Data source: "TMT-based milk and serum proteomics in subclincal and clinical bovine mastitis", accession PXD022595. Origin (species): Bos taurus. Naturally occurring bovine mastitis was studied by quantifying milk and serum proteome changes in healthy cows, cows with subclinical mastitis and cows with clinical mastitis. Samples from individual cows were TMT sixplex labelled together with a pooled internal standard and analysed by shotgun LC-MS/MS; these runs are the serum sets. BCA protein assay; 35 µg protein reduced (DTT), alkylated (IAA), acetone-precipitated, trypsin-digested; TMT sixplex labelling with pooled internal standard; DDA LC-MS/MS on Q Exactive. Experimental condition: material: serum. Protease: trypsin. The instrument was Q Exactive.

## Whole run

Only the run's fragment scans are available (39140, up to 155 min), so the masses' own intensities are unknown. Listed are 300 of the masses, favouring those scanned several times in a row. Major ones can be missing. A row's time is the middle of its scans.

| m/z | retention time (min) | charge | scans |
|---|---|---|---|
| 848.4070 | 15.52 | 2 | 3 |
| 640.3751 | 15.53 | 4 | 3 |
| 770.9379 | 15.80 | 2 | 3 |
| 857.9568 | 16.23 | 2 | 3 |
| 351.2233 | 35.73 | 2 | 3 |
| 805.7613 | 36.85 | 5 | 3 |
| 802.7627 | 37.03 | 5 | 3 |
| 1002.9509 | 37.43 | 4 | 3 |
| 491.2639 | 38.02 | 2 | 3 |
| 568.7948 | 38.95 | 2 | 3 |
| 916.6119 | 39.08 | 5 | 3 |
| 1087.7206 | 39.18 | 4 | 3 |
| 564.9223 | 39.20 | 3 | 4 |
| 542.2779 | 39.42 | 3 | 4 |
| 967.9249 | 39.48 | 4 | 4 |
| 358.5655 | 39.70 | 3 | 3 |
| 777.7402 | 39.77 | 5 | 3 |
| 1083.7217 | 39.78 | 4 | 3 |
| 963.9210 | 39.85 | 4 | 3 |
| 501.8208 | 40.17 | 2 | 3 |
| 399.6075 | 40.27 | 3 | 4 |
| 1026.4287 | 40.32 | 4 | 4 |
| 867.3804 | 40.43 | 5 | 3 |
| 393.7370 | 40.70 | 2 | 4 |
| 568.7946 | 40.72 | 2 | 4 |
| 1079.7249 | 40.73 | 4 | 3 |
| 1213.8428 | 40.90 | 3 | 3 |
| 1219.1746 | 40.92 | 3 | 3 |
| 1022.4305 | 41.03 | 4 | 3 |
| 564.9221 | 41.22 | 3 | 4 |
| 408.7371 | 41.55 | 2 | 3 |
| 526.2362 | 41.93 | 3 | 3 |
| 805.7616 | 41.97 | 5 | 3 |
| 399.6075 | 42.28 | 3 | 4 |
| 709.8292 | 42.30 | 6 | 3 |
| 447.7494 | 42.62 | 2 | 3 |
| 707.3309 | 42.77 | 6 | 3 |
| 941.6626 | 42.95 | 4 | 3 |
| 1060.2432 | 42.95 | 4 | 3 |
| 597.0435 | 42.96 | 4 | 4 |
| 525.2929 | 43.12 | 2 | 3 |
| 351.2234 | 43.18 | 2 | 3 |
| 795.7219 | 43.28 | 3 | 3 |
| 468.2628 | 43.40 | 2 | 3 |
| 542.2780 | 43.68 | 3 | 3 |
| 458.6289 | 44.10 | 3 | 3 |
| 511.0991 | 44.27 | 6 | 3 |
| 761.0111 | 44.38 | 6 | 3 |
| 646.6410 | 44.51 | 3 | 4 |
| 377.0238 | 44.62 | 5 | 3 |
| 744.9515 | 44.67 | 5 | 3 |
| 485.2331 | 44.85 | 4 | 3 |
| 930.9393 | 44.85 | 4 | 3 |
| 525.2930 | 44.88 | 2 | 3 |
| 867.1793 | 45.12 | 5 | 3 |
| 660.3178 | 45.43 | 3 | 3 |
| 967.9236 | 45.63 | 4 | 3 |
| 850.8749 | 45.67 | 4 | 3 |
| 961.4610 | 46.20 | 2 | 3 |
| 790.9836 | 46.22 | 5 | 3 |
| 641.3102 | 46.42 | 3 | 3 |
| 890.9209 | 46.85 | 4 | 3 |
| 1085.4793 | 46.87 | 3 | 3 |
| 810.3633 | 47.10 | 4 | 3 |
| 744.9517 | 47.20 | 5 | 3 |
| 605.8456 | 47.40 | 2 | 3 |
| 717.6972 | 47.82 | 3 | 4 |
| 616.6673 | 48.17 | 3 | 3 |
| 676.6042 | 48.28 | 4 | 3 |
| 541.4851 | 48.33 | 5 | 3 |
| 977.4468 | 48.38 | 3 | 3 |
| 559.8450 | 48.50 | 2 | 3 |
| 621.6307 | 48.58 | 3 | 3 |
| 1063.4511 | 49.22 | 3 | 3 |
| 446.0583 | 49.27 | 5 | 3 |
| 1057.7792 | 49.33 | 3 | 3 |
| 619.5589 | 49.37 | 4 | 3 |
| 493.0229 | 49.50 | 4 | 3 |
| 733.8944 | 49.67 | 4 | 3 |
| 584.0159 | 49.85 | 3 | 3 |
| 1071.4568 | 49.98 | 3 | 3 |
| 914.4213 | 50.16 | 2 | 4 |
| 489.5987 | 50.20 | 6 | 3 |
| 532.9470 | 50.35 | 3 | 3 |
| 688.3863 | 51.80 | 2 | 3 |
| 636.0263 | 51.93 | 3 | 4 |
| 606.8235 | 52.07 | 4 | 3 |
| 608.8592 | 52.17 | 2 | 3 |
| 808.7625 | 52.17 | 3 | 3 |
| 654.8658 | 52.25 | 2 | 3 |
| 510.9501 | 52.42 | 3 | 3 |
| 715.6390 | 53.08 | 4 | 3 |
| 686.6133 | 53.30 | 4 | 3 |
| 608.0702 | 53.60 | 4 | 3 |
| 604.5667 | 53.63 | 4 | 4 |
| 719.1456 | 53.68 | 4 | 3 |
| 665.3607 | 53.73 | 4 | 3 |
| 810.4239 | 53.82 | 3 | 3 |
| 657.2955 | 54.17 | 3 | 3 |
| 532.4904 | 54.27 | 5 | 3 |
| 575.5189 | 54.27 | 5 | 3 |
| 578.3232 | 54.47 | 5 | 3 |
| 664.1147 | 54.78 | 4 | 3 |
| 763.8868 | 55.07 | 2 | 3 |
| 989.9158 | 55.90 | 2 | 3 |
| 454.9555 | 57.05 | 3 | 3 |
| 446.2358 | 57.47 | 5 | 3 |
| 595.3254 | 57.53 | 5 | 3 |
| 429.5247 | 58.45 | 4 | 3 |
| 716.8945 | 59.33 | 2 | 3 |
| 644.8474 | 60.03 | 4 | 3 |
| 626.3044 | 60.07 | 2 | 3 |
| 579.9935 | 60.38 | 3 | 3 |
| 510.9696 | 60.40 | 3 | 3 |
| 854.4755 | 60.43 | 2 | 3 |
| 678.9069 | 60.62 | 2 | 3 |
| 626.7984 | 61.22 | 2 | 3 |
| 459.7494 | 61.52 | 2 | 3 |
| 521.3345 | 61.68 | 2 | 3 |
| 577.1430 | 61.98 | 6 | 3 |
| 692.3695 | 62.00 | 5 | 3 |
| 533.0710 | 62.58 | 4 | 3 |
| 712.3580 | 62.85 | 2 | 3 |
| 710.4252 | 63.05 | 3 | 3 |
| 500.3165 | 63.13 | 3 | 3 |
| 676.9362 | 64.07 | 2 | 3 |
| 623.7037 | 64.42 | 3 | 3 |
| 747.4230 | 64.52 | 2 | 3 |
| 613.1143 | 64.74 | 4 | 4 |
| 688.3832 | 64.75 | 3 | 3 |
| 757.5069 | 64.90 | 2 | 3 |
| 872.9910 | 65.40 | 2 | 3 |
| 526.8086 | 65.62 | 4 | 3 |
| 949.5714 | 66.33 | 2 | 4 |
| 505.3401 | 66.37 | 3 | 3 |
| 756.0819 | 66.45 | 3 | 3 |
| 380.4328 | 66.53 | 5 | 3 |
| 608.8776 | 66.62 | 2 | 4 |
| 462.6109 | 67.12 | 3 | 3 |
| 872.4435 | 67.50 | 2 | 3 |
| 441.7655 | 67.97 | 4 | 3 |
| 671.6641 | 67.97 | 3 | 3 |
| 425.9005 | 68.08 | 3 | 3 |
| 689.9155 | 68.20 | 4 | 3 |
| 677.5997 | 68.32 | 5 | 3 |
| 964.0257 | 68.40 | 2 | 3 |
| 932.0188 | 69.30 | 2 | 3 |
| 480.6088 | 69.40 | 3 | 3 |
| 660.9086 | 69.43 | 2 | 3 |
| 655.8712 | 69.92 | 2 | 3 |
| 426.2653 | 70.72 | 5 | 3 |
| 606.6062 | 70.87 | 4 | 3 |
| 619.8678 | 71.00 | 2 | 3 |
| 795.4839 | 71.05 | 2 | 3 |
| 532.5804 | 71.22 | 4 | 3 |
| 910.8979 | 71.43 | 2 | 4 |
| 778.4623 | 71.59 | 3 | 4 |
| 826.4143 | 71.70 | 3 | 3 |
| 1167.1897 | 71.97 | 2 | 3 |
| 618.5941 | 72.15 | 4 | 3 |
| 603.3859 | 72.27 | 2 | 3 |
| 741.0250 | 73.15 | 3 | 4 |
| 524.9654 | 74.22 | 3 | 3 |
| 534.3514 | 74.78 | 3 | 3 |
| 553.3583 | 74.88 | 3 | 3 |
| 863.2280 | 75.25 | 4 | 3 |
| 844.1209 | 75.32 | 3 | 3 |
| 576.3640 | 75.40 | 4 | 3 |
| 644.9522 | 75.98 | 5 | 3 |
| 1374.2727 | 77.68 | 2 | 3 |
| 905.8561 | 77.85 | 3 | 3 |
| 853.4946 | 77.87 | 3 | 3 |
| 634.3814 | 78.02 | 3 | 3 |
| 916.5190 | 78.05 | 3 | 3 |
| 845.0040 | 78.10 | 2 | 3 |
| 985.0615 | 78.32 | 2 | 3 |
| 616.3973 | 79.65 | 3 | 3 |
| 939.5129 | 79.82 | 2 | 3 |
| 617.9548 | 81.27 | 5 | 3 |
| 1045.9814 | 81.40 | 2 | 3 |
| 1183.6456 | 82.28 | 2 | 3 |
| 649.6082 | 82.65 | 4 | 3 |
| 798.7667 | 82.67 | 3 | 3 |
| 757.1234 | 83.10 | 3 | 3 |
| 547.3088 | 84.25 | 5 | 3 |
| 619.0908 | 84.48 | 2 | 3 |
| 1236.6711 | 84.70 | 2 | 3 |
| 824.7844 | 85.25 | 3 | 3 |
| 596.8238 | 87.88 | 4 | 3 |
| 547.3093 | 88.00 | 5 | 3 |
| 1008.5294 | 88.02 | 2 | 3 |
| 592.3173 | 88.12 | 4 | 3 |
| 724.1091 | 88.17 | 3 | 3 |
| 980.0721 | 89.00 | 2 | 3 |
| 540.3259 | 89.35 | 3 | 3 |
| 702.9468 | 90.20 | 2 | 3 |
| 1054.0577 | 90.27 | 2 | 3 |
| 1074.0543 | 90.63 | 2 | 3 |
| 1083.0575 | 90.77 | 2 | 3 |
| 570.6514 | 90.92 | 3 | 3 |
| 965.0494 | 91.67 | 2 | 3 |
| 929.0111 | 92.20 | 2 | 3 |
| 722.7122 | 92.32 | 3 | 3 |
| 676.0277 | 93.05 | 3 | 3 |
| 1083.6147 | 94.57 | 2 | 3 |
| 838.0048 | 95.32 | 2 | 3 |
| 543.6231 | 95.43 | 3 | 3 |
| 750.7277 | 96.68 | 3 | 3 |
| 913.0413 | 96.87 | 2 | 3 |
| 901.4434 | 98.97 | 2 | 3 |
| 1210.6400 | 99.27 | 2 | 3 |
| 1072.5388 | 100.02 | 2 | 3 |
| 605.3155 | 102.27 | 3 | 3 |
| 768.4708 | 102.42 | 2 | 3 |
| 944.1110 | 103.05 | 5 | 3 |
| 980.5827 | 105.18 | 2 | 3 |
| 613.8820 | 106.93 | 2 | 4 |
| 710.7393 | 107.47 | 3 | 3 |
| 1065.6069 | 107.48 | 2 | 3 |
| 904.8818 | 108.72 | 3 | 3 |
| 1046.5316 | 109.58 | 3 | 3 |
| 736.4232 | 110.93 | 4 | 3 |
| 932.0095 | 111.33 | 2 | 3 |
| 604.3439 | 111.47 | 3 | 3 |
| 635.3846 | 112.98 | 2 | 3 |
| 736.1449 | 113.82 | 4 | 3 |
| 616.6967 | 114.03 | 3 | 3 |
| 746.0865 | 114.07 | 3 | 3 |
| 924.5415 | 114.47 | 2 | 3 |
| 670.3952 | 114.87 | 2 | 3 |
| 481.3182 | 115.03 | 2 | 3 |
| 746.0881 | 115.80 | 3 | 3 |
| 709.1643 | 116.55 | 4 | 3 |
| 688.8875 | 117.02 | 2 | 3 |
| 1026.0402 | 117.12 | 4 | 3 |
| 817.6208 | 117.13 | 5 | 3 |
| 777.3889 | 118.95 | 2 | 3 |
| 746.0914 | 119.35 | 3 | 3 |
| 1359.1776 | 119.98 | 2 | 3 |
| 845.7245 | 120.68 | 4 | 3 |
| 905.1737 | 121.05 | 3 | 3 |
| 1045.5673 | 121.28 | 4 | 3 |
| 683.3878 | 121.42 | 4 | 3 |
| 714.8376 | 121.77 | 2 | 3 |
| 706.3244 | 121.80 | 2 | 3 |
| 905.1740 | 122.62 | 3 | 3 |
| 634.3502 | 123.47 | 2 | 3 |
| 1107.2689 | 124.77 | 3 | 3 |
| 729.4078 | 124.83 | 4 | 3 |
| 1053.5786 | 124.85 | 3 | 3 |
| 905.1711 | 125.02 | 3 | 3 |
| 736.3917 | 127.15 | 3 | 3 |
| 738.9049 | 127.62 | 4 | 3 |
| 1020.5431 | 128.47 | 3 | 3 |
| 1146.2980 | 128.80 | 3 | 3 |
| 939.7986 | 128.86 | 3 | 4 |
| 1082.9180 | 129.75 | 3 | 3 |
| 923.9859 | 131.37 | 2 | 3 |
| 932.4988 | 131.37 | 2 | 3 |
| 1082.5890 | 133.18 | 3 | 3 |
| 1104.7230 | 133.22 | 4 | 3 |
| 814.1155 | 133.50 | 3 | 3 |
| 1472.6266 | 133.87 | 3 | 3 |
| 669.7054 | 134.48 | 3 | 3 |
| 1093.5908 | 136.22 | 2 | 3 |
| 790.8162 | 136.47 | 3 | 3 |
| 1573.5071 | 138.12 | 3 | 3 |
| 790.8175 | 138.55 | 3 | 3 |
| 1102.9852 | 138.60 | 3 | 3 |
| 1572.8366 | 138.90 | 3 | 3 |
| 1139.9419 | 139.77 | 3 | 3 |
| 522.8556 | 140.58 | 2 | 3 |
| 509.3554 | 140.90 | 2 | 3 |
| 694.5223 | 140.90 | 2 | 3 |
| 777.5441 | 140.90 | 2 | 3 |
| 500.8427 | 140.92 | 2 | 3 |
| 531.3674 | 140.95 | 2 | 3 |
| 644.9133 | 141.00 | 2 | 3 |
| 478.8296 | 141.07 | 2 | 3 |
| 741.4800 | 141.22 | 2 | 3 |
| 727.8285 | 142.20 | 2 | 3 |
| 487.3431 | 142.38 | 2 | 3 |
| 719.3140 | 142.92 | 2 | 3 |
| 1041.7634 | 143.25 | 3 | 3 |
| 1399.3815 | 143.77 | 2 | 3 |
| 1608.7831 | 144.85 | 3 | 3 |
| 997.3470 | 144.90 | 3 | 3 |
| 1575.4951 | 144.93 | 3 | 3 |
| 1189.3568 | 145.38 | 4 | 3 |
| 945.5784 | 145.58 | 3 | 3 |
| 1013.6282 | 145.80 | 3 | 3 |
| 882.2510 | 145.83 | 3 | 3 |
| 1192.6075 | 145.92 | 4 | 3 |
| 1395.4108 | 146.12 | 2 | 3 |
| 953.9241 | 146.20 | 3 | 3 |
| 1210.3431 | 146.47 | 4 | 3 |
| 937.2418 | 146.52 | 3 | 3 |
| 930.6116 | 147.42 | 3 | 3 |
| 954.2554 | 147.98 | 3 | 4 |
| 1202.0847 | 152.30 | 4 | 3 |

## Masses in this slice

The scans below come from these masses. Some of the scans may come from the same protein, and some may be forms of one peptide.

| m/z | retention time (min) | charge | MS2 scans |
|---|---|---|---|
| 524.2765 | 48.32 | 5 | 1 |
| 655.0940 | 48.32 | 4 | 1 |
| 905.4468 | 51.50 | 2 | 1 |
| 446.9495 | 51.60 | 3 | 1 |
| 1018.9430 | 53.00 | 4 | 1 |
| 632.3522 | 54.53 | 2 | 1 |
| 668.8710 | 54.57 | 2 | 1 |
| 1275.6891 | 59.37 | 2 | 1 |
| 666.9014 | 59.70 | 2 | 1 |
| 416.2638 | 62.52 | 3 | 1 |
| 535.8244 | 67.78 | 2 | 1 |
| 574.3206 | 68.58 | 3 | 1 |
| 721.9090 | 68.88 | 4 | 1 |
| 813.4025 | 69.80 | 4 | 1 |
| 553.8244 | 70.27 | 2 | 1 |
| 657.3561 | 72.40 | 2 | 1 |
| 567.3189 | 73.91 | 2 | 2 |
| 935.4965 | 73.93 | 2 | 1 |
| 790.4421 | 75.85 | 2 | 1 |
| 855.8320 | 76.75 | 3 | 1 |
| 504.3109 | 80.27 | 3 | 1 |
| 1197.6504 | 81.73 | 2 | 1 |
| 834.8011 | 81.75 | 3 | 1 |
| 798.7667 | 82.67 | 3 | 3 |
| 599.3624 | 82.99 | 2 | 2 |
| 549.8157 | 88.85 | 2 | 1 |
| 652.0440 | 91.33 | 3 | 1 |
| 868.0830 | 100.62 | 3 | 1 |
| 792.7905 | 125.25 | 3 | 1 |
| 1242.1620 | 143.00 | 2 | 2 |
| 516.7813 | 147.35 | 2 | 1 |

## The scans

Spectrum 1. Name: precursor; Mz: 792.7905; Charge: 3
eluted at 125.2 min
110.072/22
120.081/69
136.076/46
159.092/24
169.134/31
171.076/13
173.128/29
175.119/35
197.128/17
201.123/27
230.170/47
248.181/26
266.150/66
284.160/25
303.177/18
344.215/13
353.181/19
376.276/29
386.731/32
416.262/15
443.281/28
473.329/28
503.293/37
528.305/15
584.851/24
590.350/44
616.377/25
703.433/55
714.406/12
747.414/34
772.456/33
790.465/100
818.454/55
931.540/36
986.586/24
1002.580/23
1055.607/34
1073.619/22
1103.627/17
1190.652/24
Assignment: (+229.16)-NVFISPVSISTALAMLSLGAR (secure, 99%)
Peaks accounted for:
y1 175.119
y3 303.177
y4 416.262
y5 503.293
y6 616.377
y7 747.414
y8 818.454
y9 931.540
y10 1002.580
y11 1103.627
y12 1190.652
b1 344.215
b2 443.281
b3 590.350
b4 703.433
b5 790.465
b7 986.586
b8 1073.619
b5-H2O 772.456
b8-H2O 1055.607
internal PV-CO 169.134
internal IS-CO 173.128
internal PV 197.128
internal IS 201.123
internal SPV-H2O 266.150
internal SPV 284.160
Imm-F 120.081
whole tag 230.170

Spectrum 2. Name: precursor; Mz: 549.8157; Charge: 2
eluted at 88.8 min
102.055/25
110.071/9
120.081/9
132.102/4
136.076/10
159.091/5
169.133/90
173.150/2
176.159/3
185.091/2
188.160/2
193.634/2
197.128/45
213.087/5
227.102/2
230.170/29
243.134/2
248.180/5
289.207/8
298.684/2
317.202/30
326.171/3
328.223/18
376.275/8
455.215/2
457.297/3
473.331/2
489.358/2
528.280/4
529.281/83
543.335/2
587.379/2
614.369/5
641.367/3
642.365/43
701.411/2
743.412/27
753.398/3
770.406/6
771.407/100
Assignment: (+229.16)-SPDLEPVL (probable, 95%)
Peaks accounted for:
y1 132.102
y3 328.223
b1 317.202
b3 529.281
b4 642.365
b5 771.407
b5-H2O 753.398
a1 289.207
a4 614.369
a5 743.412
internal PV-CO 169.133
internal PD-CO 185.091
internal PV 197.128
internal PD 213.087
internal EP 227.102
internal LE 243.134
internal PDL 326.171
internal PDLE 455.215
Imm-E 102.055
whole tag 230.170

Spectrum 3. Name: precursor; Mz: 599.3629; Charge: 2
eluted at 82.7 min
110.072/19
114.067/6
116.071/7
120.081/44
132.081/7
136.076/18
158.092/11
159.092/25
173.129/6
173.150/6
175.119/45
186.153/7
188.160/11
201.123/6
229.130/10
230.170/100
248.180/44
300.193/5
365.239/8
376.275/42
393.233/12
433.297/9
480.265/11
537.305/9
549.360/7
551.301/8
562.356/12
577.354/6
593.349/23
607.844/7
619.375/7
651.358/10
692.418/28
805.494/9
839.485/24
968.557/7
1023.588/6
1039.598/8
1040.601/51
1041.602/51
Assignment: (+229.16)-YSIVFIAR (secure, 99%)
Peaks accounted for:
y1 175.119
y7 805.494
b1 393.233
b2 480.265
b3 593.349
b4 692.418
b5 839.485
y1-NH3 158.092
y2-NH3 229.130
a1 365.239
internal SIV 300.193
Imm-F 120.081
Imm-Y 136.076
whole tag 230.170

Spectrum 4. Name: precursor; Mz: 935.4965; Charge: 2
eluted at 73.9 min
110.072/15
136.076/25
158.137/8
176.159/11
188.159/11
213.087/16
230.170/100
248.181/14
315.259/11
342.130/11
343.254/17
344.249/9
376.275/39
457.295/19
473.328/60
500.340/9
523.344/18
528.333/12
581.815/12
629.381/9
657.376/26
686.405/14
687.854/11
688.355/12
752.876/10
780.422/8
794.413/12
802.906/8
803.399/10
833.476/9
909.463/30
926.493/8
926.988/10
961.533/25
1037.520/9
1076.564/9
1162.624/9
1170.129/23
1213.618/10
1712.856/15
Assignment: (+229.16)-LNAEHDGAFYFK(+229.16) (secure, 99%)
Peaks accounted for:
y1 376.275
y2 523.344
y3 686.405
y4 833.476
y6 961.533
y7 1076.564
y8 1213.618
b1 343.254
b2 457.295
b3 528.333
b4 657.376
b6 909.463
b8 1037.520
a1 315.259
a3 500.340
a4 629.381
prec-H2O^2 926.493
prec-NH3^2 926.988
Imm-H 110.072
Imm-Y 136.076
whole tag 230.170

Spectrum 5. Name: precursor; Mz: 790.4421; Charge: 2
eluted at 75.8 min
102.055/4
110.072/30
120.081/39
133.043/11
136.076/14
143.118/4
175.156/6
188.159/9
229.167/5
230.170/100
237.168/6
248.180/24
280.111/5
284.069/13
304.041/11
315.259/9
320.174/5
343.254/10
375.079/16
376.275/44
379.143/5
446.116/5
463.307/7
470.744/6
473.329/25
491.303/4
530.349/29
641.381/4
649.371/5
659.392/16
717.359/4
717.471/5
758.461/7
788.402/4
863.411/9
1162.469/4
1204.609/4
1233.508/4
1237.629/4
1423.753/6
Assignment: (+229.16)-ITC(+57.02)SGDLLDK(+229.16) (probable, 90%)
Peaks accounted for:
y1 376.275
y2 491.303
y4 717.471
y9 1237.629
b1 343.254
b6 863.411
b9 1204.609
a1 315.259
Imm-C(cam) 133.043
whole tag 230.170

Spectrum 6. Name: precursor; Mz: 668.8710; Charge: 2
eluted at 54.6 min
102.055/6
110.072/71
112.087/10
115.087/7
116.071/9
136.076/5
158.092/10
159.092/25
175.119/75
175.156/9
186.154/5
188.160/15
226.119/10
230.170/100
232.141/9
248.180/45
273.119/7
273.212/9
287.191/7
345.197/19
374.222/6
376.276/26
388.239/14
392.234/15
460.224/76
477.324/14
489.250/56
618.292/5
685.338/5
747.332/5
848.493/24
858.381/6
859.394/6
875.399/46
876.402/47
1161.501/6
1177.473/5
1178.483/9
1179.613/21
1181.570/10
Assignment: (+229.16)-GSN(+0.98)EELTK(+229.16) (secure, 99%)
Peaks accounted for:
y1 376.276
y2 477.324
y5 848.493
b1 287.191
b2 374.222
b3 489.250
b4 618.292
b5 747.332
Imm-E 102.055
whole tag 230.170

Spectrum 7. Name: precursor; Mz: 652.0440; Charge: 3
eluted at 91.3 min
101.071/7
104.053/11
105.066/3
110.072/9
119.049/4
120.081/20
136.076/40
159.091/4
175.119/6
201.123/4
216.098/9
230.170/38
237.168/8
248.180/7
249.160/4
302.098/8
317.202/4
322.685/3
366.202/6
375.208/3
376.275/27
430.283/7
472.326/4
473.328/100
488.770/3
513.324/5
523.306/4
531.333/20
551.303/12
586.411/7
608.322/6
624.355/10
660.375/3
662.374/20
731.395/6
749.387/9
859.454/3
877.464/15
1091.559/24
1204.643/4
Assignment: (+229.16)-SLTMSQVDLYIPK(+229.16) at M+1 (secure, 99%)
Peaks accounted for:
y1 376.275
y2 473.328
y2^2 237.168
y3 586.411
b1 317.202
b2 430.283
b3 531.333
b4 662.374
b6 877.464
b8 1091.559
b9 1204.643
b3-H2O 513.324
b5-H2O 731.395
b6-H2O 859.454
internal SQ 216.098
Imm-Q 101.071
Imm-M 104.053
Imm-Y 136.076
whole tag 230.170

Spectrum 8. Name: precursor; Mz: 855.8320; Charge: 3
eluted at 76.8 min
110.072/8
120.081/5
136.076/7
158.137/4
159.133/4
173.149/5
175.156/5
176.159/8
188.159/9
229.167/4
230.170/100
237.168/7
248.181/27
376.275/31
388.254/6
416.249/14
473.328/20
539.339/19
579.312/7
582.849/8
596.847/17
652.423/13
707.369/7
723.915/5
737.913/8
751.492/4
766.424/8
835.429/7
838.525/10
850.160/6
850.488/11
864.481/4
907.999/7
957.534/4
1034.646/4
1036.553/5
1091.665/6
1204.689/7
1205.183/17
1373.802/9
Assignment: (+229.16)-WYQQK(+229.16)PGQGPVSVIYK(+229.16) (secure, 99%)
Peaks accounted for:
y1 376.275
y2 539.339
y3 652.423
y4 751.492
y5 838.525
y7 1034.646
y8 1091.665
y11 1373.802
b1 416.249
b2 579.312
b3 707.369
b4 835.429
b5^2 596.847
b8^2 737.913
b9^2 766.424
b11^2 864.481
b12^2 907.999
b13^2 957.534
a1 388.254
prec-NH3^3 850.160
Imm-Y 136.076
whole tag 230.170
prec-NH3^3 13C 850.488

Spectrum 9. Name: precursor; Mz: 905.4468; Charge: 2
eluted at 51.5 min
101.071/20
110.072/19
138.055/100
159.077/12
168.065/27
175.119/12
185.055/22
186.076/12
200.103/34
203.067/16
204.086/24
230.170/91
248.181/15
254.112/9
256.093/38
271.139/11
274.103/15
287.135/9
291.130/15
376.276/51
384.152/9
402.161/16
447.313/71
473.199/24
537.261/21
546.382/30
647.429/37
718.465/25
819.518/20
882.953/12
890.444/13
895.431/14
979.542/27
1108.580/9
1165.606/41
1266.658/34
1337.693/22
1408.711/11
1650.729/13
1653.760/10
Assignment: DSAQAATGEC(+57.02)TATVAK(+229.16) (secure, 99%)
Peaks accounted for:
y1 376.276
y2 447.313
y3 546.382
y4 647.429
y5 718.465
y6 819.518
y7 979.542
y8 1108.580
y9 1165.606
y10 1266.658
y11 1337.693
b2 203.067
b3 274.103
b4 402.161
b5 473.199
b2-H2O 185.055
b3-H2O 256.093
b4-H2O 384.152
internal SA 159.077
internal AQ 200.103
internal AQA 271.139
internal SAQ 287.135
Imm-Q 101.071
whole tag 230.170

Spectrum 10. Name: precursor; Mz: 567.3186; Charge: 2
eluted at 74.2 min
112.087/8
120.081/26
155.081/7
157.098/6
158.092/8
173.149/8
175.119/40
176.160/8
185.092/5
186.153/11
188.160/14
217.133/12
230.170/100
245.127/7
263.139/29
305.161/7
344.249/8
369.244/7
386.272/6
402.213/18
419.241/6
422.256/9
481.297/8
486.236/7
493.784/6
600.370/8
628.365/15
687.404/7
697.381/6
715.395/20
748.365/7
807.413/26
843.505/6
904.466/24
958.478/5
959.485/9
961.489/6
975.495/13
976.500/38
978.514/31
Assignment: (+229.16)-PPGFSPFR (secure, 99%)
Peaks accounted for:
y1 175.119
y3 419.241
y7 807.413
b3 481.297
b4 628.365
b5 715.395
y1-NH3 158.092
y2-NH3 305.161
y3-NH3 402.213
y4-NH3^2 245.127
b5-H2O 697.381
a4 600.370
a5 687.404
internal PGFSP 486.236
Imm-R-NH3 112.087
Imm-F 120.081
whole tag 230.170

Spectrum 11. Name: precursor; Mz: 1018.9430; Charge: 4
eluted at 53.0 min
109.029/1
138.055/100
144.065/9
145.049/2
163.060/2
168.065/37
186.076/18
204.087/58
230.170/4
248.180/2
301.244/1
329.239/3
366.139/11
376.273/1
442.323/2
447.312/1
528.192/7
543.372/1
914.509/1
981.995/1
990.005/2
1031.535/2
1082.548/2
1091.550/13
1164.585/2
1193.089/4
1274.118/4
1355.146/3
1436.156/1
Assignment: (+229.16)-VITNQENVYQN(+2092.75)NTGR at M+1 (probable, 90%)
Peaks accounted for:
b1 329.239
b2 442.323
b3 543.372
b6 914.509
a1 301.244
ox HexNAc fragment 138.055
ox HexNAc fragment 144.065
ox HexNAc-2H2O 168.065
ox HexNAc-H2O 186.076
ox HexNAc 204.087
ox HexHexNAc 366.139
ox Hex2HexNAc 528.192
Y0^2 990.005
Y1^2 1091.550
Y1+Fuc^2 1164.585
Y2^2 1193.089
Y3^2 1274.118
Y4^2 1355.146
Y5^2 1436.156
whole tag 230.170

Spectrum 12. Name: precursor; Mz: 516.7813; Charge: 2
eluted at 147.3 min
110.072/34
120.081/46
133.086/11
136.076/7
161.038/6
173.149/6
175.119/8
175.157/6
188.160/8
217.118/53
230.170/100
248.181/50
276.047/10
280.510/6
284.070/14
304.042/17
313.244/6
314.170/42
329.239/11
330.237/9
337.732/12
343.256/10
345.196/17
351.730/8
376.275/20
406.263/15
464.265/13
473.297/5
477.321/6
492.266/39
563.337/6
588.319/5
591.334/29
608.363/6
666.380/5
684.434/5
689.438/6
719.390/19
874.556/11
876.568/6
Assignment: (+229.16)-DFVQPPT (probable, 90%)
Peaks accounted for:
y2 217.118
y3 314.170
b1 345.196
b2 492.266
b3 591.334
b4 719.390
a2 464.265
a3 563.337
Imm-F 120.081
whole tag 230.170

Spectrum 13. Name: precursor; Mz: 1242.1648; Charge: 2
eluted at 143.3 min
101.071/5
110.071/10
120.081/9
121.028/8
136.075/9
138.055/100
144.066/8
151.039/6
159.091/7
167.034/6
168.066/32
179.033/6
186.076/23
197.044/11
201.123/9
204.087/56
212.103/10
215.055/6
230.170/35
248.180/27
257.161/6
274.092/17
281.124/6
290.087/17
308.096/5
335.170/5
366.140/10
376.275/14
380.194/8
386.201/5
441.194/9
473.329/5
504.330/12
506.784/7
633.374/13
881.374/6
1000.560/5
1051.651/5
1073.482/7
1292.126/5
Assignment: unknown

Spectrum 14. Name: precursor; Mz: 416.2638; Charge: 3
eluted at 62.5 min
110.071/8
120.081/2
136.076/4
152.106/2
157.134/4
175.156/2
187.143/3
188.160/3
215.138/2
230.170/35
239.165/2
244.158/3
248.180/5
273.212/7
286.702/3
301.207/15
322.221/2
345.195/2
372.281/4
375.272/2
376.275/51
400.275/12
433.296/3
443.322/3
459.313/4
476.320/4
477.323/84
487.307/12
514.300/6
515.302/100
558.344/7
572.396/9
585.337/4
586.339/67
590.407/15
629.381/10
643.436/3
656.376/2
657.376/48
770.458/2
Assignment: (+229.16)-AVDAALTK(+229.16) (secure, 99%)
Peaks accounted for:
y1 376.275
y2 477.323
y2^2 239.165
y3 590.407
b1 301.207
b2 400.275
b3 515.302
b4 586.339
b5 657.376
b6 770.458
y2-H2O 459.313
y3-H2O 572.396
y3-H2O^2 286.702
y4-H2O 643.436
y4-H2O^2 322.221
a1 273.212
a2 372.281
a3 487.307
a4 558.344
a5 629.381
internal LT-CO 187.143
internal LT 215.138
whole tag 230.170

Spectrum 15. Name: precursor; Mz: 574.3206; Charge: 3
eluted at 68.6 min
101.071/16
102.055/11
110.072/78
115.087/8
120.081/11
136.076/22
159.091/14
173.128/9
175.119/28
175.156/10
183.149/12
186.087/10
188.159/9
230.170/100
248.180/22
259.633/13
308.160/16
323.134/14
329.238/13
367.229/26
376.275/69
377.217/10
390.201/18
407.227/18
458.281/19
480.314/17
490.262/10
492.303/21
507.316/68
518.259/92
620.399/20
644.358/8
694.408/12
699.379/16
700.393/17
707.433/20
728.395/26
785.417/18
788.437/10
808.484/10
Assignment: (+229.16)-C(+57.02)QPLGQTSLMK(+229.16) (secure, 99%)
Peaks accounted for:
y1 376.275
y2 507.316
y3 620.399
y4 707.433
y5 808.484
b1 390.201
b2 518.259
b4 728.395
b5 785.417
a2 490.262
Imm-Q 101.071
whole tag 230.170

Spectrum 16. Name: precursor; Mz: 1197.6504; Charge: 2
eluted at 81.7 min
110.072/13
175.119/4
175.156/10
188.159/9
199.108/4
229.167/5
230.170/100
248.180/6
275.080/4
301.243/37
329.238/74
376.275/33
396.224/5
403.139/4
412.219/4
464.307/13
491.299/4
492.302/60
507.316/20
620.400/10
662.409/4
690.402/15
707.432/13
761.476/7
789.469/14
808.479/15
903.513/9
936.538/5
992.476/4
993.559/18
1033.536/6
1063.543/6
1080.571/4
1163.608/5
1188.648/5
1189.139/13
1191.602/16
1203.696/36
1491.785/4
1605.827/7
Relative to scan 15, this peptide measures about 673.35 Da heavier. The peaks in common include scan 15's y1, y2, y3, y4 and y5. Moved by the same mass: scan 15's b1 to 1063.543 (b7 here), b2 to 1191.602 (b8 here).
Assignment: (+229.16)-VYPTVNC(+57.02)QPLGQTSLMK(+229.16) (secure, 99%)
Peaks accounted for:
y1 376.275
y2 507.316
y3 620.400
y4 707.432
y5 808.479
y6 936.538
y7 993.559
y9 1203.696
y11 1491.785
y12 1605.827
y16^2 1033.536
b1 329.238
b2 492.302
b4 690.402
b5 789.469
b6 903.513
b7 1063.543
b8 1191.602
a1 301.243
a2 464.307
a4 662.409
a5 761.476
a8 1163.608
prec-H2O^2 1188.648
prec-NH3^2 1189.139
internal PT 199.108
internal NC(+57.02) 275.080
internal QPLG 396.224
internal NC(+57.02)Q 403.139
internal PTVN 412.219
whole tag 230.170

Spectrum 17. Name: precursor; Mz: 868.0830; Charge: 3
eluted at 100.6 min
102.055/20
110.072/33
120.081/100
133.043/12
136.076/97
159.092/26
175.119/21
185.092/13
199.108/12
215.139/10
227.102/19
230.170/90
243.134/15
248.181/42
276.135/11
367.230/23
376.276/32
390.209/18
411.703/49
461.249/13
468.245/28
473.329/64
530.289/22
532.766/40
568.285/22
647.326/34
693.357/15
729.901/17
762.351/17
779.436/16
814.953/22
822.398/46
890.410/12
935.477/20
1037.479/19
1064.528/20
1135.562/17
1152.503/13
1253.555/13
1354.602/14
Assignment: (+229.16)-HYYELEALTTDFQDWAGASR (secure, 99%)
Peaks accounted for:
y1 175.119
y4 390.209
y5 461.249
y6 647.326
y7 762.351
y8 890.410
y9 1037.479
y10 1152.503
y11 1253.555
y12 1354.602
b1 367.230
b2 530.289
b3 693.357
b4 822.398
b4^2 411.703
b5 935.477
b5^2 468.245
b6 1064.528
b6^2 532.766
b7 1135.562
b7^2 568.285
internal LT 215.139
internal EL 243.134
internal FQ 276.135
Imm-E 102.055
Imm-H 110.072
Imm-F 120.081
Imm-Y 136.076
Imm-W 159.092
whole tag 230.170

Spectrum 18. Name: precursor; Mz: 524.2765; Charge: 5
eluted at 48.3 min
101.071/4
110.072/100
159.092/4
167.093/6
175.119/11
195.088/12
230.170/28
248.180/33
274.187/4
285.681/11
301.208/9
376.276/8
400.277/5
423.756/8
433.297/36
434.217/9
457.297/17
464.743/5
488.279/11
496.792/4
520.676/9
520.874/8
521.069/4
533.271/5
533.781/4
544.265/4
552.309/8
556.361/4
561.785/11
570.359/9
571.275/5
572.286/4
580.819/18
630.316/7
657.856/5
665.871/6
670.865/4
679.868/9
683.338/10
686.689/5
Assignment: (+229.16)-DSGK(+229.16)EQGPTHGHGWDHGK(+229.16) (secure, 99%)
Peaks accounted for:
y1 376.276
y2 433.297
y3 570.359
y3^2 285.681
y6^2 464.743
y7^2 533.271
y8^2 561.785
y9^2 630.316
b4^2 423.756
b5^2 488.279
b6^2 552.309
b7^2 580.819
b9^2 679.868
b15^3 683.338
b9-H2O^2 670.865
prec-H2O^5 520.676
prec-NH3^5 520.874
internal HG-CO 167.093
internal HG 195.088
Imm-Q 101.071
Imm-H 110.072
Imm-W 159.092
whole tag 230.170

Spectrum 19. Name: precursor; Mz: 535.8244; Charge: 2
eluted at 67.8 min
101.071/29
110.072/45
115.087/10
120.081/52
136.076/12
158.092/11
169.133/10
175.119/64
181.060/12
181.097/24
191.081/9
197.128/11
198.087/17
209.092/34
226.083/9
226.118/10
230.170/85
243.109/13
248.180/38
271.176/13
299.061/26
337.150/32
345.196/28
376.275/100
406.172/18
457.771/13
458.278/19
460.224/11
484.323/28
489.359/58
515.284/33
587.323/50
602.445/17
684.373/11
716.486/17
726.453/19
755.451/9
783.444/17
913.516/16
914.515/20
Assignment: (+229.16)-DLEPVLR (secure, 99%)
Peaks accounted for:
y1 175.119
y4 484.323
y6 726.453
b1 345.196
b2 458.278
b3 587.323
b4 684.373
b5 783.444
y1-NH3 158.092
y2-NH3 271.176
a5 755.451
whole tag 230.170

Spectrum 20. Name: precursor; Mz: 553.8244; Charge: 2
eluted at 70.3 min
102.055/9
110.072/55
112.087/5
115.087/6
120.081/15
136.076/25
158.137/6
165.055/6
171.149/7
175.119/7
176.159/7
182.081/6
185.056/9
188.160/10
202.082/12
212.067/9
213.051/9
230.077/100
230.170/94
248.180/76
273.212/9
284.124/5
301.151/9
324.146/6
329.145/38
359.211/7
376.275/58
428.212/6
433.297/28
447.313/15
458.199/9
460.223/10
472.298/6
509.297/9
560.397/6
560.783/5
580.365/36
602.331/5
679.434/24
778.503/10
Assignment: DNVVVFGK(+229.16) (secure, 99%)
Peaks accounted for:
y1 376.275
y2 433.297
y3 580.365
y4 679.434
y5 778.503
b2 230.077
b3 329.145
b4 428.212
b2-H2O 212.067
b2-NH3 213.051
a2 202.082
a3 301.151
Imm-F 120.081
whole tag 230.170

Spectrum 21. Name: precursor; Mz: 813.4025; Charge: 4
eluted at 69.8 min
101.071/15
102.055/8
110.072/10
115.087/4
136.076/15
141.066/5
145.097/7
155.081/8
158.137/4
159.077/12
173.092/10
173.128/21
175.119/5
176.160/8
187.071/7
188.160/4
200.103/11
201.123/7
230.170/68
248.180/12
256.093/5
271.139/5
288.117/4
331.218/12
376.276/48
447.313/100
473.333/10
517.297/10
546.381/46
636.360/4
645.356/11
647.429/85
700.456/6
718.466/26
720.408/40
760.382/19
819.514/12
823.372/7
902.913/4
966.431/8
Against scan 9, the neutral mass is about 1440.70 Da heavier. Recurring here: scan 9's y1, y2, y3, y4, y5 and y6.
Assignment: (+229.16)-TWQDCDYK(+229.16)DSAQAATGECTATVAK(+229.16) (probable, 90%)
Peaks accounted for:
y1 376.276
y2 447.313
y3 546.381
y4 647.429
y5 718.466
y6 819.514
b1 331.218
b2 517.297
b3 645.356
b4 760.382
y5-H2O 700.456
internal SA-H2O 141.066
internal AT-CO 145.097
internal AT-H2O 155.081
internal SA 159.077
internal AT 173.092
internal TV-CO 173.128
internal GE 187.071
internal AQ 200.103
internal TV 201.123
internal AQA 271.139
internal TGE 288.117
internal DYK(+229.16) 636.360
Imm-Q 101.071
Imm-E 102.055
Imm-Y 136.076
whole tag 230.170

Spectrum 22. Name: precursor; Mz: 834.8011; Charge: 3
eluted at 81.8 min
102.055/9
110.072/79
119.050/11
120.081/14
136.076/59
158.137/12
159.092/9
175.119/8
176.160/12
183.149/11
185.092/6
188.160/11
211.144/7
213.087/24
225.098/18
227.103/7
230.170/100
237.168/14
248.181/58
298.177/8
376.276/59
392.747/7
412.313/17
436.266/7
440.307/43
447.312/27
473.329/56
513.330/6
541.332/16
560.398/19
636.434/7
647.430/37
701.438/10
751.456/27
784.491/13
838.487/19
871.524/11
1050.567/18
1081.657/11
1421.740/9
Assignment: (+229.16)-PIPVDSPDLEEPLSHSIAK(+229.16) (secure, 99%)
Peaks accounted for:
y1 376.276
y2 447.312
y3 560.398
y4 647.430
y5 784.491
y5^2 392.747
y6 871.524
y6^2 436.266
y8 1081.657
y8^2 541.332
b2 440.307
b4 636.434
b5 751.456
b6 838.487
b8 1050.567
b11 1421.740
a2 412.313
internal IP-CO 183.149
internal SP 185.092
internal IP 211.144
internal PD 213.087
internal SH 225.098
internal EP 227.103
internal PLS 298.177
Imm-E 102.055
Imm-H 110.072
whole tag 230.170

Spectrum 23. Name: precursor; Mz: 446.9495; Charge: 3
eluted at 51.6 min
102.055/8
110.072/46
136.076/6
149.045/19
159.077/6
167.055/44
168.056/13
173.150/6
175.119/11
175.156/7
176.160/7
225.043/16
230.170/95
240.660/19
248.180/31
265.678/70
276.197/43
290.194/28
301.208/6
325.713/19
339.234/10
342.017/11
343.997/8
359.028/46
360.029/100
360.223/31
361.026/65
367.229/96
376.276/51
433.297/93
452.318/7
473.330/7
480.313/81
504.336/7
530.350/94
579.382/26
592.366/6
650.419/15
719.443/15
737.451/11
Assignment: (+229.16)-HLVASAPGK(+229.16) at M+1 (secure, 99%)
Peaks accounted for:
y1 376.276
y2 433.297
y3 530.350
y3^2 265.678
b1 367.229
b2 480.313
b2^2 240.660
b3 579.382
b3^2 290.194
b4 650.419
b4^2 325.713
b5 737.451
b5-H2O 719.443
b5-H2O^2 360.223
a1 339.234
a2 452.318
internal AS 159.077
Imm-H 110.072
whole tag 230.170

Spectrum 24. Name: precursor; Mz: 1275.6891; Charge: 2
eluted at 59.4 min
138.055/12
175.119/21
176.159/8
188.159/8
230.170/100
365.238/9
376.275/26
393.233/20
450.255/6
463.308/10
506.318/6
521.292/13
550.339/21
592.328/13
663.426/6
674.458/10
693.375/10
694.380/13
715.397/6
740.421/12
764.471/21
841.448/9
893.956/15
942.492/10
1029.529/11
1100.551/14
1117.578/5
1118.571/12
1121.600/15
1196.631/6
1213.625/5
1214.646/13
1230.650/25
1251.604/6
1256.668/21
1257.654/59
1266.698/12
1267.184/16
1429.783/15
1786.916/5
Assignment: none found

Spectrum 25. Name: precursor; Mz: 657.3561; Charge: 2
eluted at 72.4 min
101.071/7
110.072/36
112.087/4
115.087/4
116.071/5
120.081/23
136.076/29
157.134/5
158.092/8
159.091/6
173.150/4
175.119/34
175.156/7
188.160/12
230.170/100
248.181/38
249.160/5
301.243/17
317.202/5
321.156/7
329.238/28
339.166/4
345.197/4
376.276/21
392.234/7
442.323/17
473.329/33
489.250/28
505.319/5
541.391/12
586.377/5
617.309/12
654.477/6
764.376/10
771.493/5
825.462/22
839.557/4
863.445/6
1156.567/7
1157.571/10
Assignment: (+229.16)-SGN(+0.98)QFVLYR (secure, 98%)
Peaks accounted for:
y1 175.119
y6 825.462
b1 317.202
b3 489.250
b4 617.309
b5 764.376
b6 863.445
y1-NH3 158.092
y2-NH3 321.156
Imm-Q 101.071
Imm-R-NH3 112.087
Imm-F 120.081
Imm-Y 136.076
whole tag 230.170

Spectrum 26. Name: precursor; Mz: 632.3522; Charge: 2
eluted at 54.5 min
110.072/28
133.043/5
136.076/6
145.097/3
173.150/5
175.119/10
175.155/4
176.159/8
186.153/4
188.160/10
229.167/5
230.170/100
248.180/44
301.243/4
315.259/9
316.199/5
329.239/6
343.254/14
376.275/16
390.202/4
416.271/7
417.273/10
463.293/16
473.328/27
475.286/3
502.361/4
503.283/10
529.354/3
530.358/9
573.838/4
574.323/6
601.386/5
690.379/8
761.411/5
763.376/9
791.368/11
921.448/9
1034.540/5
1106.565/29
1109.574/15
Assignment: (+229.16)-LC(+57.02)AGC(+57.02)PK(+229.16) (secure, 98%)
Peaks accounted for:
y1 376.275
y2 473.328
y4 690.379
y5 761.411
y6 921.448
b1 343.254
b2 503.283
b3 574.323
b5 791.368
a1 315.259
a2 475.286
a5 763.376
Imm-C(cam) 133.043
whole tag 230.170

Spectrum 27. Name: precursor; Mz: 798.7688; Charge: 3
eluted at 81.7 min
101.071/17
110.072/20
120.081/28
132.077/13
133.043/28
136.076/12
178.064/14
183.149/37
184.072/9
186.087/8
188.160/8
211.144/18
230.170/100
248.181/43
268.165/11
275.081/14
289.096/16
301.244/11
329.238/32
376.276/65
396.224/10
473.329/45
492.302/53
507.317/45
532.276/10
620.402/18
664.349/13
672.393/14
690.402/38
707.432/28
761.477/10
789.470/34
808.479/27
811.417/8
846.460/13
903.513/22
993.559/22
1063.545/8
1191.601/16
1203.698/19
The same neutral mass as scan 16, at another charge and at about the same time. The peaks in common include scan 16's b8, y1, y2, y3, y4, y5, y7 and y9.
Assignment: (+229.16)-VYPTVNC(+57.02)QPLGQTSLMK(+229.16) (secure, 99%)
Peaks accounted for:
y1 376.276
y2 507.317
y3 620.402
y4 707.432
y5 808.479
y7 993.559
y9 1203.698
b1 329.238
b2 492.302
b4 690.402
b5 789.470
b6 903.513
b7 1063.545
b8 1191.601
b4-H2O 672.393
a1 301.244
a5 761.477
internal PL-CO 183.149
internal GQ 186.087
internal PL 211.144
internal PLG 268.165
internal NC(+57.02) 275.081
internal C(+57.02)Q 289.096
internal QPLG 396.224
Imm-Q 101.071
Imm-C(cam) 133.043
Imm-Y 136.076
whole tag 230.170

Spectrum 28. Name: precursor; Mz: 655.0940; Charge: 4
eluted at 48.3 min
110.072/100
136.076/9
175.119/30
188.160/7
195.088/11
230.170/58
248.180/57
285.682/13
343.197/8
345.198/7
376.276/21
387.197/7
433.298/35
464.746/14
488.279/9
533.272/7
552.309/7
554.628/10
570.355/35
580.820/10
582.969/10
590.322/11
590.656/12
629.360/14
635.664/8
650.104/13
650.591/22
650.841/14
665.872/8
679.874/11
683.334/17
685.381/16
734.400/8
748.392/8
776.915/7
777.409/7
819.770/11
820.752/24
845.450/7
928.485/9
The same neutral mass as scan 18, in a different charge state and at about the same time. Shared peaks include scan 18's b9^2, b15^3, y1, y2, y3, y3^2, y6^2 and y7^2.
Assignment: (+229.16)-DSGK(+229.16)EQGPTHGHGWDHGK(+229.16) (secure, 99%)
Peaks accounted for:
y1 376.276
y2 433.298
y3 570.355
y3^2 285.682
y4 685.381
y4^2 343.197
y6 928.485
y6^2 464.746
y7^2 533.272
b1 345.198
b5^2 488.279
b6^2 552.309
b7^2 580.820
b9^2 679.874
b10^2 748.392
b11^2 776.915
b13^3 582.969
b15^3 683.334
prec-H2O^4 650.591
prec-NH3^4 650.841
internal HG 195.088
Imm-H 110.072
whole tag 230.170

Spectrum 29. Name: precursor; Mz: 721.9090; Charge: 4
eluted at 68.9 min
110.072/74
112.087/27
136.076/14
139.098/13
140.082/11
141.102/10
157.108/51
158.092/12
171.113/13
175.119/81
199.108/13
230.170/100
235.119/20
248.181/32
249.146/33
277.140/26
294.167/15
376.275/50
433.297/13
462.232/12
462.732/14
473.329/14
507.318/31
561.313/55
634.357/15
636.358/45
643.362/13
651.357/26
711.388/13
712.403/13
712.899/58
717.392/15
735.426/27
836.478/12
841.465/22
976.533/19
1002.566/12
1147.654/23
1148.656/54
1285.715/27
Assignment: (+229.16)-C(+57.02)PSRPWK(+229.16)PVN(+0.98)GVNPTVEMK(+229.16) (probable, 85%) or none of these (outside chance, 15%)
Peaks accounted for:
y1 376.275
y2 507.318
y3 636.358
y4 735.426
y5 836.478
b10^2 841.465
b10^3 561.313
b13^2 976.533
b13^3 651.357
b15^3 717.392
Imm-R-NH3 112.087
whole tag 230.170

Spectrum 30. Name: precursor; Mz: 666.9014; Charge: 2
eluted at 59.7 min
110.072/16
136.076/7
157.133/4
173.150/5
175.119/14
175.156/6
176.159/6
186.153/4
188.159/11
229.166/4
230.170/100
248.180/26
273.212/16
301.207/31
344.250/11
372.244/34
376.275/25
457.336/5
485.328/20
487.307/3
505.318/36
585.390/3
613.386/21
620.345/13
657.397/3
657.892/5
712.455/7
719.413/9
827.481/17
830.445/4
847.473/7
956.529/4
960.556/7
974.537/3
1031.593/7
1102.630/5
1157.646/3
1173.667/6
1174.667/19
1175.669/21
Assignment: (+229.16)-AALQVDEK(+229.16) at M+1 (secure, 99%)
Peaks accounted for:
y1 376.275
y2 505.318
y3 620.345
y4 719.413
y5 847.473
y6 960.556
y7 1031.593
b1 301.207
b2 372.244
b3 485.328
b4 613.386
b5 712.455
b6 827.481
b7 956.529
y2-H2O 487.307
y5-NH3 830.445
a1 273.212
a2 344.250
a3 457.336
a4 585.390
prec-H2O^2 657.397
prec-NH3^2 657.892
whole tag 230.170

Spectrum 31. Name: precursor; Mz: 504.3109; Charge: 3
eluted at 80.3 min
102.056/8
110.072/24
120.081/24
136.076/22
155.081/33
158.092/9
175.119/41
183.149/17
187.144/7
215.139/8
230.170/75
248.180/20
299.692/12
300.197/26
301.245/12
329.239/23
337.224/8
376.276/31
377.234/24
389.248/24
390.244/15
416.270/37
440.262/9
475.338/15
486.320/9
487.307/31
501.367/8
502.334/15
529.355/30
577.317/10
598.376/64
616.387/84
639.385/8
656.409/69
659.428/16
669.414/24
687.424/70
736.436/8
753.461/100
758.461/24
Assignment: (+229.16)-VSLSAAPGPLTLR (secure, 99%)
Peaks accounted for:
y1 175.119
y3 389.248
y4 502.334
y5^2 300.197
y6 656.409
y7 753.461
y7^2 377.234
b1 329.239
b2 416.270
b3 529.355
b4 616.387
b5 687.424
b6 758.461
y1-NH3 158.092
y6-NH3 639.385
y7-NH3 736.436
b4-H2O 598.376
b5-H2O 669.414
a1 301.245
a5 659.428
internal PG 155.081
internal LT-CO 187.144
internal LT 215.139
whole tag 230.170

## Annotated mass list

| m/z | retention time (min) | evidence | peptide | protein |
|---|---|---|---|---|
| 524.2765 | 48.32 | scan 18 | (+229.16)-DSGK(+229.16)EQGPTHGHGWDHGK(+229.16) | KNG1 (or a close relative) |
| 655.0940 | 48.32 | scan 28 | (+229.16)-DSGK(+229.16)EQGPTHGHGWDHGK(+229.16) | KNG1 (or a close relative) |
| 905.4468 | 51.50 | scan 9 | DSAQAATGEC(+57.02)TATVAK(+229.16) | KNG1 |
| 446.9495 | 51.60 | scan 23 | (+229.16)-HLVASAPGK(+229.16) at M+1 | SERPINA6 |
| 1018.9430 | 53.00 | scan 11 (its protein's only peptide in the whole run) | (+229.16)-VITNQENVYQN(+2092.75)NTGR at M+1 | C1QA (rests on one peptide) |
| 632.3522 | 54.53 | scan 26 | (+229.16)-LC(+57.02)AGC(+57.02)PK(+229.16) | KNG1 |
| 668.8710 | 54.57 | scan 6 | (+229.16)-GSN(+0.98)EELTK(+229.16) | KNG1 (or a close relative) |
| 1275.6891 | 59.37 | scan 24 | unlabelled | - |
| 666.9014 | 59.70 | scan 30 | (+229.16)-AALQVDEK(+229.16) at M+1 | SERPINA6 |
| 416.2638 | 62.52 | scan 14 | (+229.16)-AVDAALTK(+229.16) | KNG1 (or a close relative) |
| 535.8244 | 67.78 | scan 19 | (+229.16)-DLEPVLR | KNG1 (or a close relative) |
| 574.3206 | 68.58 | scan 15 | (+229.16)-C(+57.02)QPLGQTSLMK(+229.16) | KNG1 (or a close relative) |
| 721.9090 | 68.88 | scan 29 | (+229.16)-C(+57.02)PSRPWK(+229.16)PVN(+0.98)GVNPTVEMK(+229.16) | KNG1 (or a close relative) |
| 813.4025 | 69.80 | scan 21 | (+229.16)-TWQDCDYK(+229.16)DSAQAATGECTATVAK(+229.16) | KNG1 |
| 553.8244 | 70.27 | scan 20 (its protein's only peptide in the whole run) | DNVVVFGK(+229.16) | C1QA (rests on one peptide) |
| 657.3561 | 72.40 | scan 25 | (+229.16)-SGN(+0.98)QFVLYR | KNG1 (or a close relative) |
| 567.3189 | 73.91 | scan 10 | (+229.16)-PPGFSPFR | KNG1 (or a close relative) |
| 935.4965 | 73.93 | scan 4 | (+229.16)-LNAEHDGAFYFK(+229.16) | KNG1 |
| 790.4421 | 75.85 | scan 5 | (+229.16)-ITC(+57.02)SGDLLDK(+229.16) | Ig-like domain-containing protein (A6QM09) |
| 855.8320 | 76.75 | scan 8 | (+229.16)-WYQQK(+229.16)PGQGPVSVIYK(+229.16) | Ig-like domain-containing protein (A6QM09) |
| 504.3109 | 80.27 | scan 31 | (+229.16)-VSLSAAPGPLTLR | SERPINA6 |
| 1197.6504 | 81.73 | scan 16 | (+229.16)-VYPTVNC(+57.02)QPLGQTSLMK(+229.16) | KNG1 (or a close relative) |
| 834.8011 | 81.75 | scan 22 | (+229.16)-PIPVDSPDLEEPLSHSIAK(+229.16) | KNG1 |
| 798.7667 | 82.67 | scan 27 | (+229.16)-VYPTVNC(+57.02)QPLGQTSLMK(+229.16) | KNG1 (or a close relative) |
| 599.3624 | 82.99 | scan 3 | (+229.16)-YSIVFIAR | KNG1 (or a close relative) |
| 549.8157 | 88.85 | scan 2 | (+229.16)-SPDLEPVL | KNG1 (or a close relative) |
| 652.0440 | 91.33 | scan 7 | (+229.16)-SLTMSQVDLYIPK(+229.16) at M+1 | SERPINA6 |
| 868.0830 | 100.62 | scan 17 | (+229.16)-HYYELEALTTDFQDWAGASR | SERPINA6 |
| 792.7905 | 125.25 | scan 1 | (+229.16)-NVFISPVSISTALAMLSLGAR | SERPINA6 |
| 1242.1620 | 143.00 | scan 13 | unlabelled | - |
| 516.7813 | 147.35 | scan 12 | (+229.16)-DFVQPPT | KNG1 |

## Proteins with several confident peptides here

- Scans 1, 7, 17, 23, 30 and 31: 6 peptides of Corticosteroid-binding globulin (SERPINA6, E1BF81). These scans cover residues 52-81, 148-167, 290-302, 348-355 and 365-377 of its 404 residues.
- Scans 2, 3, 4, 6, 9, 10, 12, 14, 15, 16, 18, 19, 21, 22, 25, 26, 27, 28 and 29: 17 peptides of Kininogen-1 (KNG1, P01044). These scans cover residues 35-42, 49-57, 89-112, 152-160, 254-260, 262-299, 316-323, 330-337, 363-379, 381-388, 417-434 and 591-609 of its 621 residues. 11 of the peptides could also come from a close relative.
- Scans 5 and 8: 2 peptides of Ig-like domain-containing protein (A6QM09). These scans cover residues 39-48 and 53-68 of its 232 residues.
- Scans 11 and 20: 2 peptides of Complement C1q subcomponent subunit A (C1QA, Q5E9E3). These scans cover residues 128-150 of its 244 residues.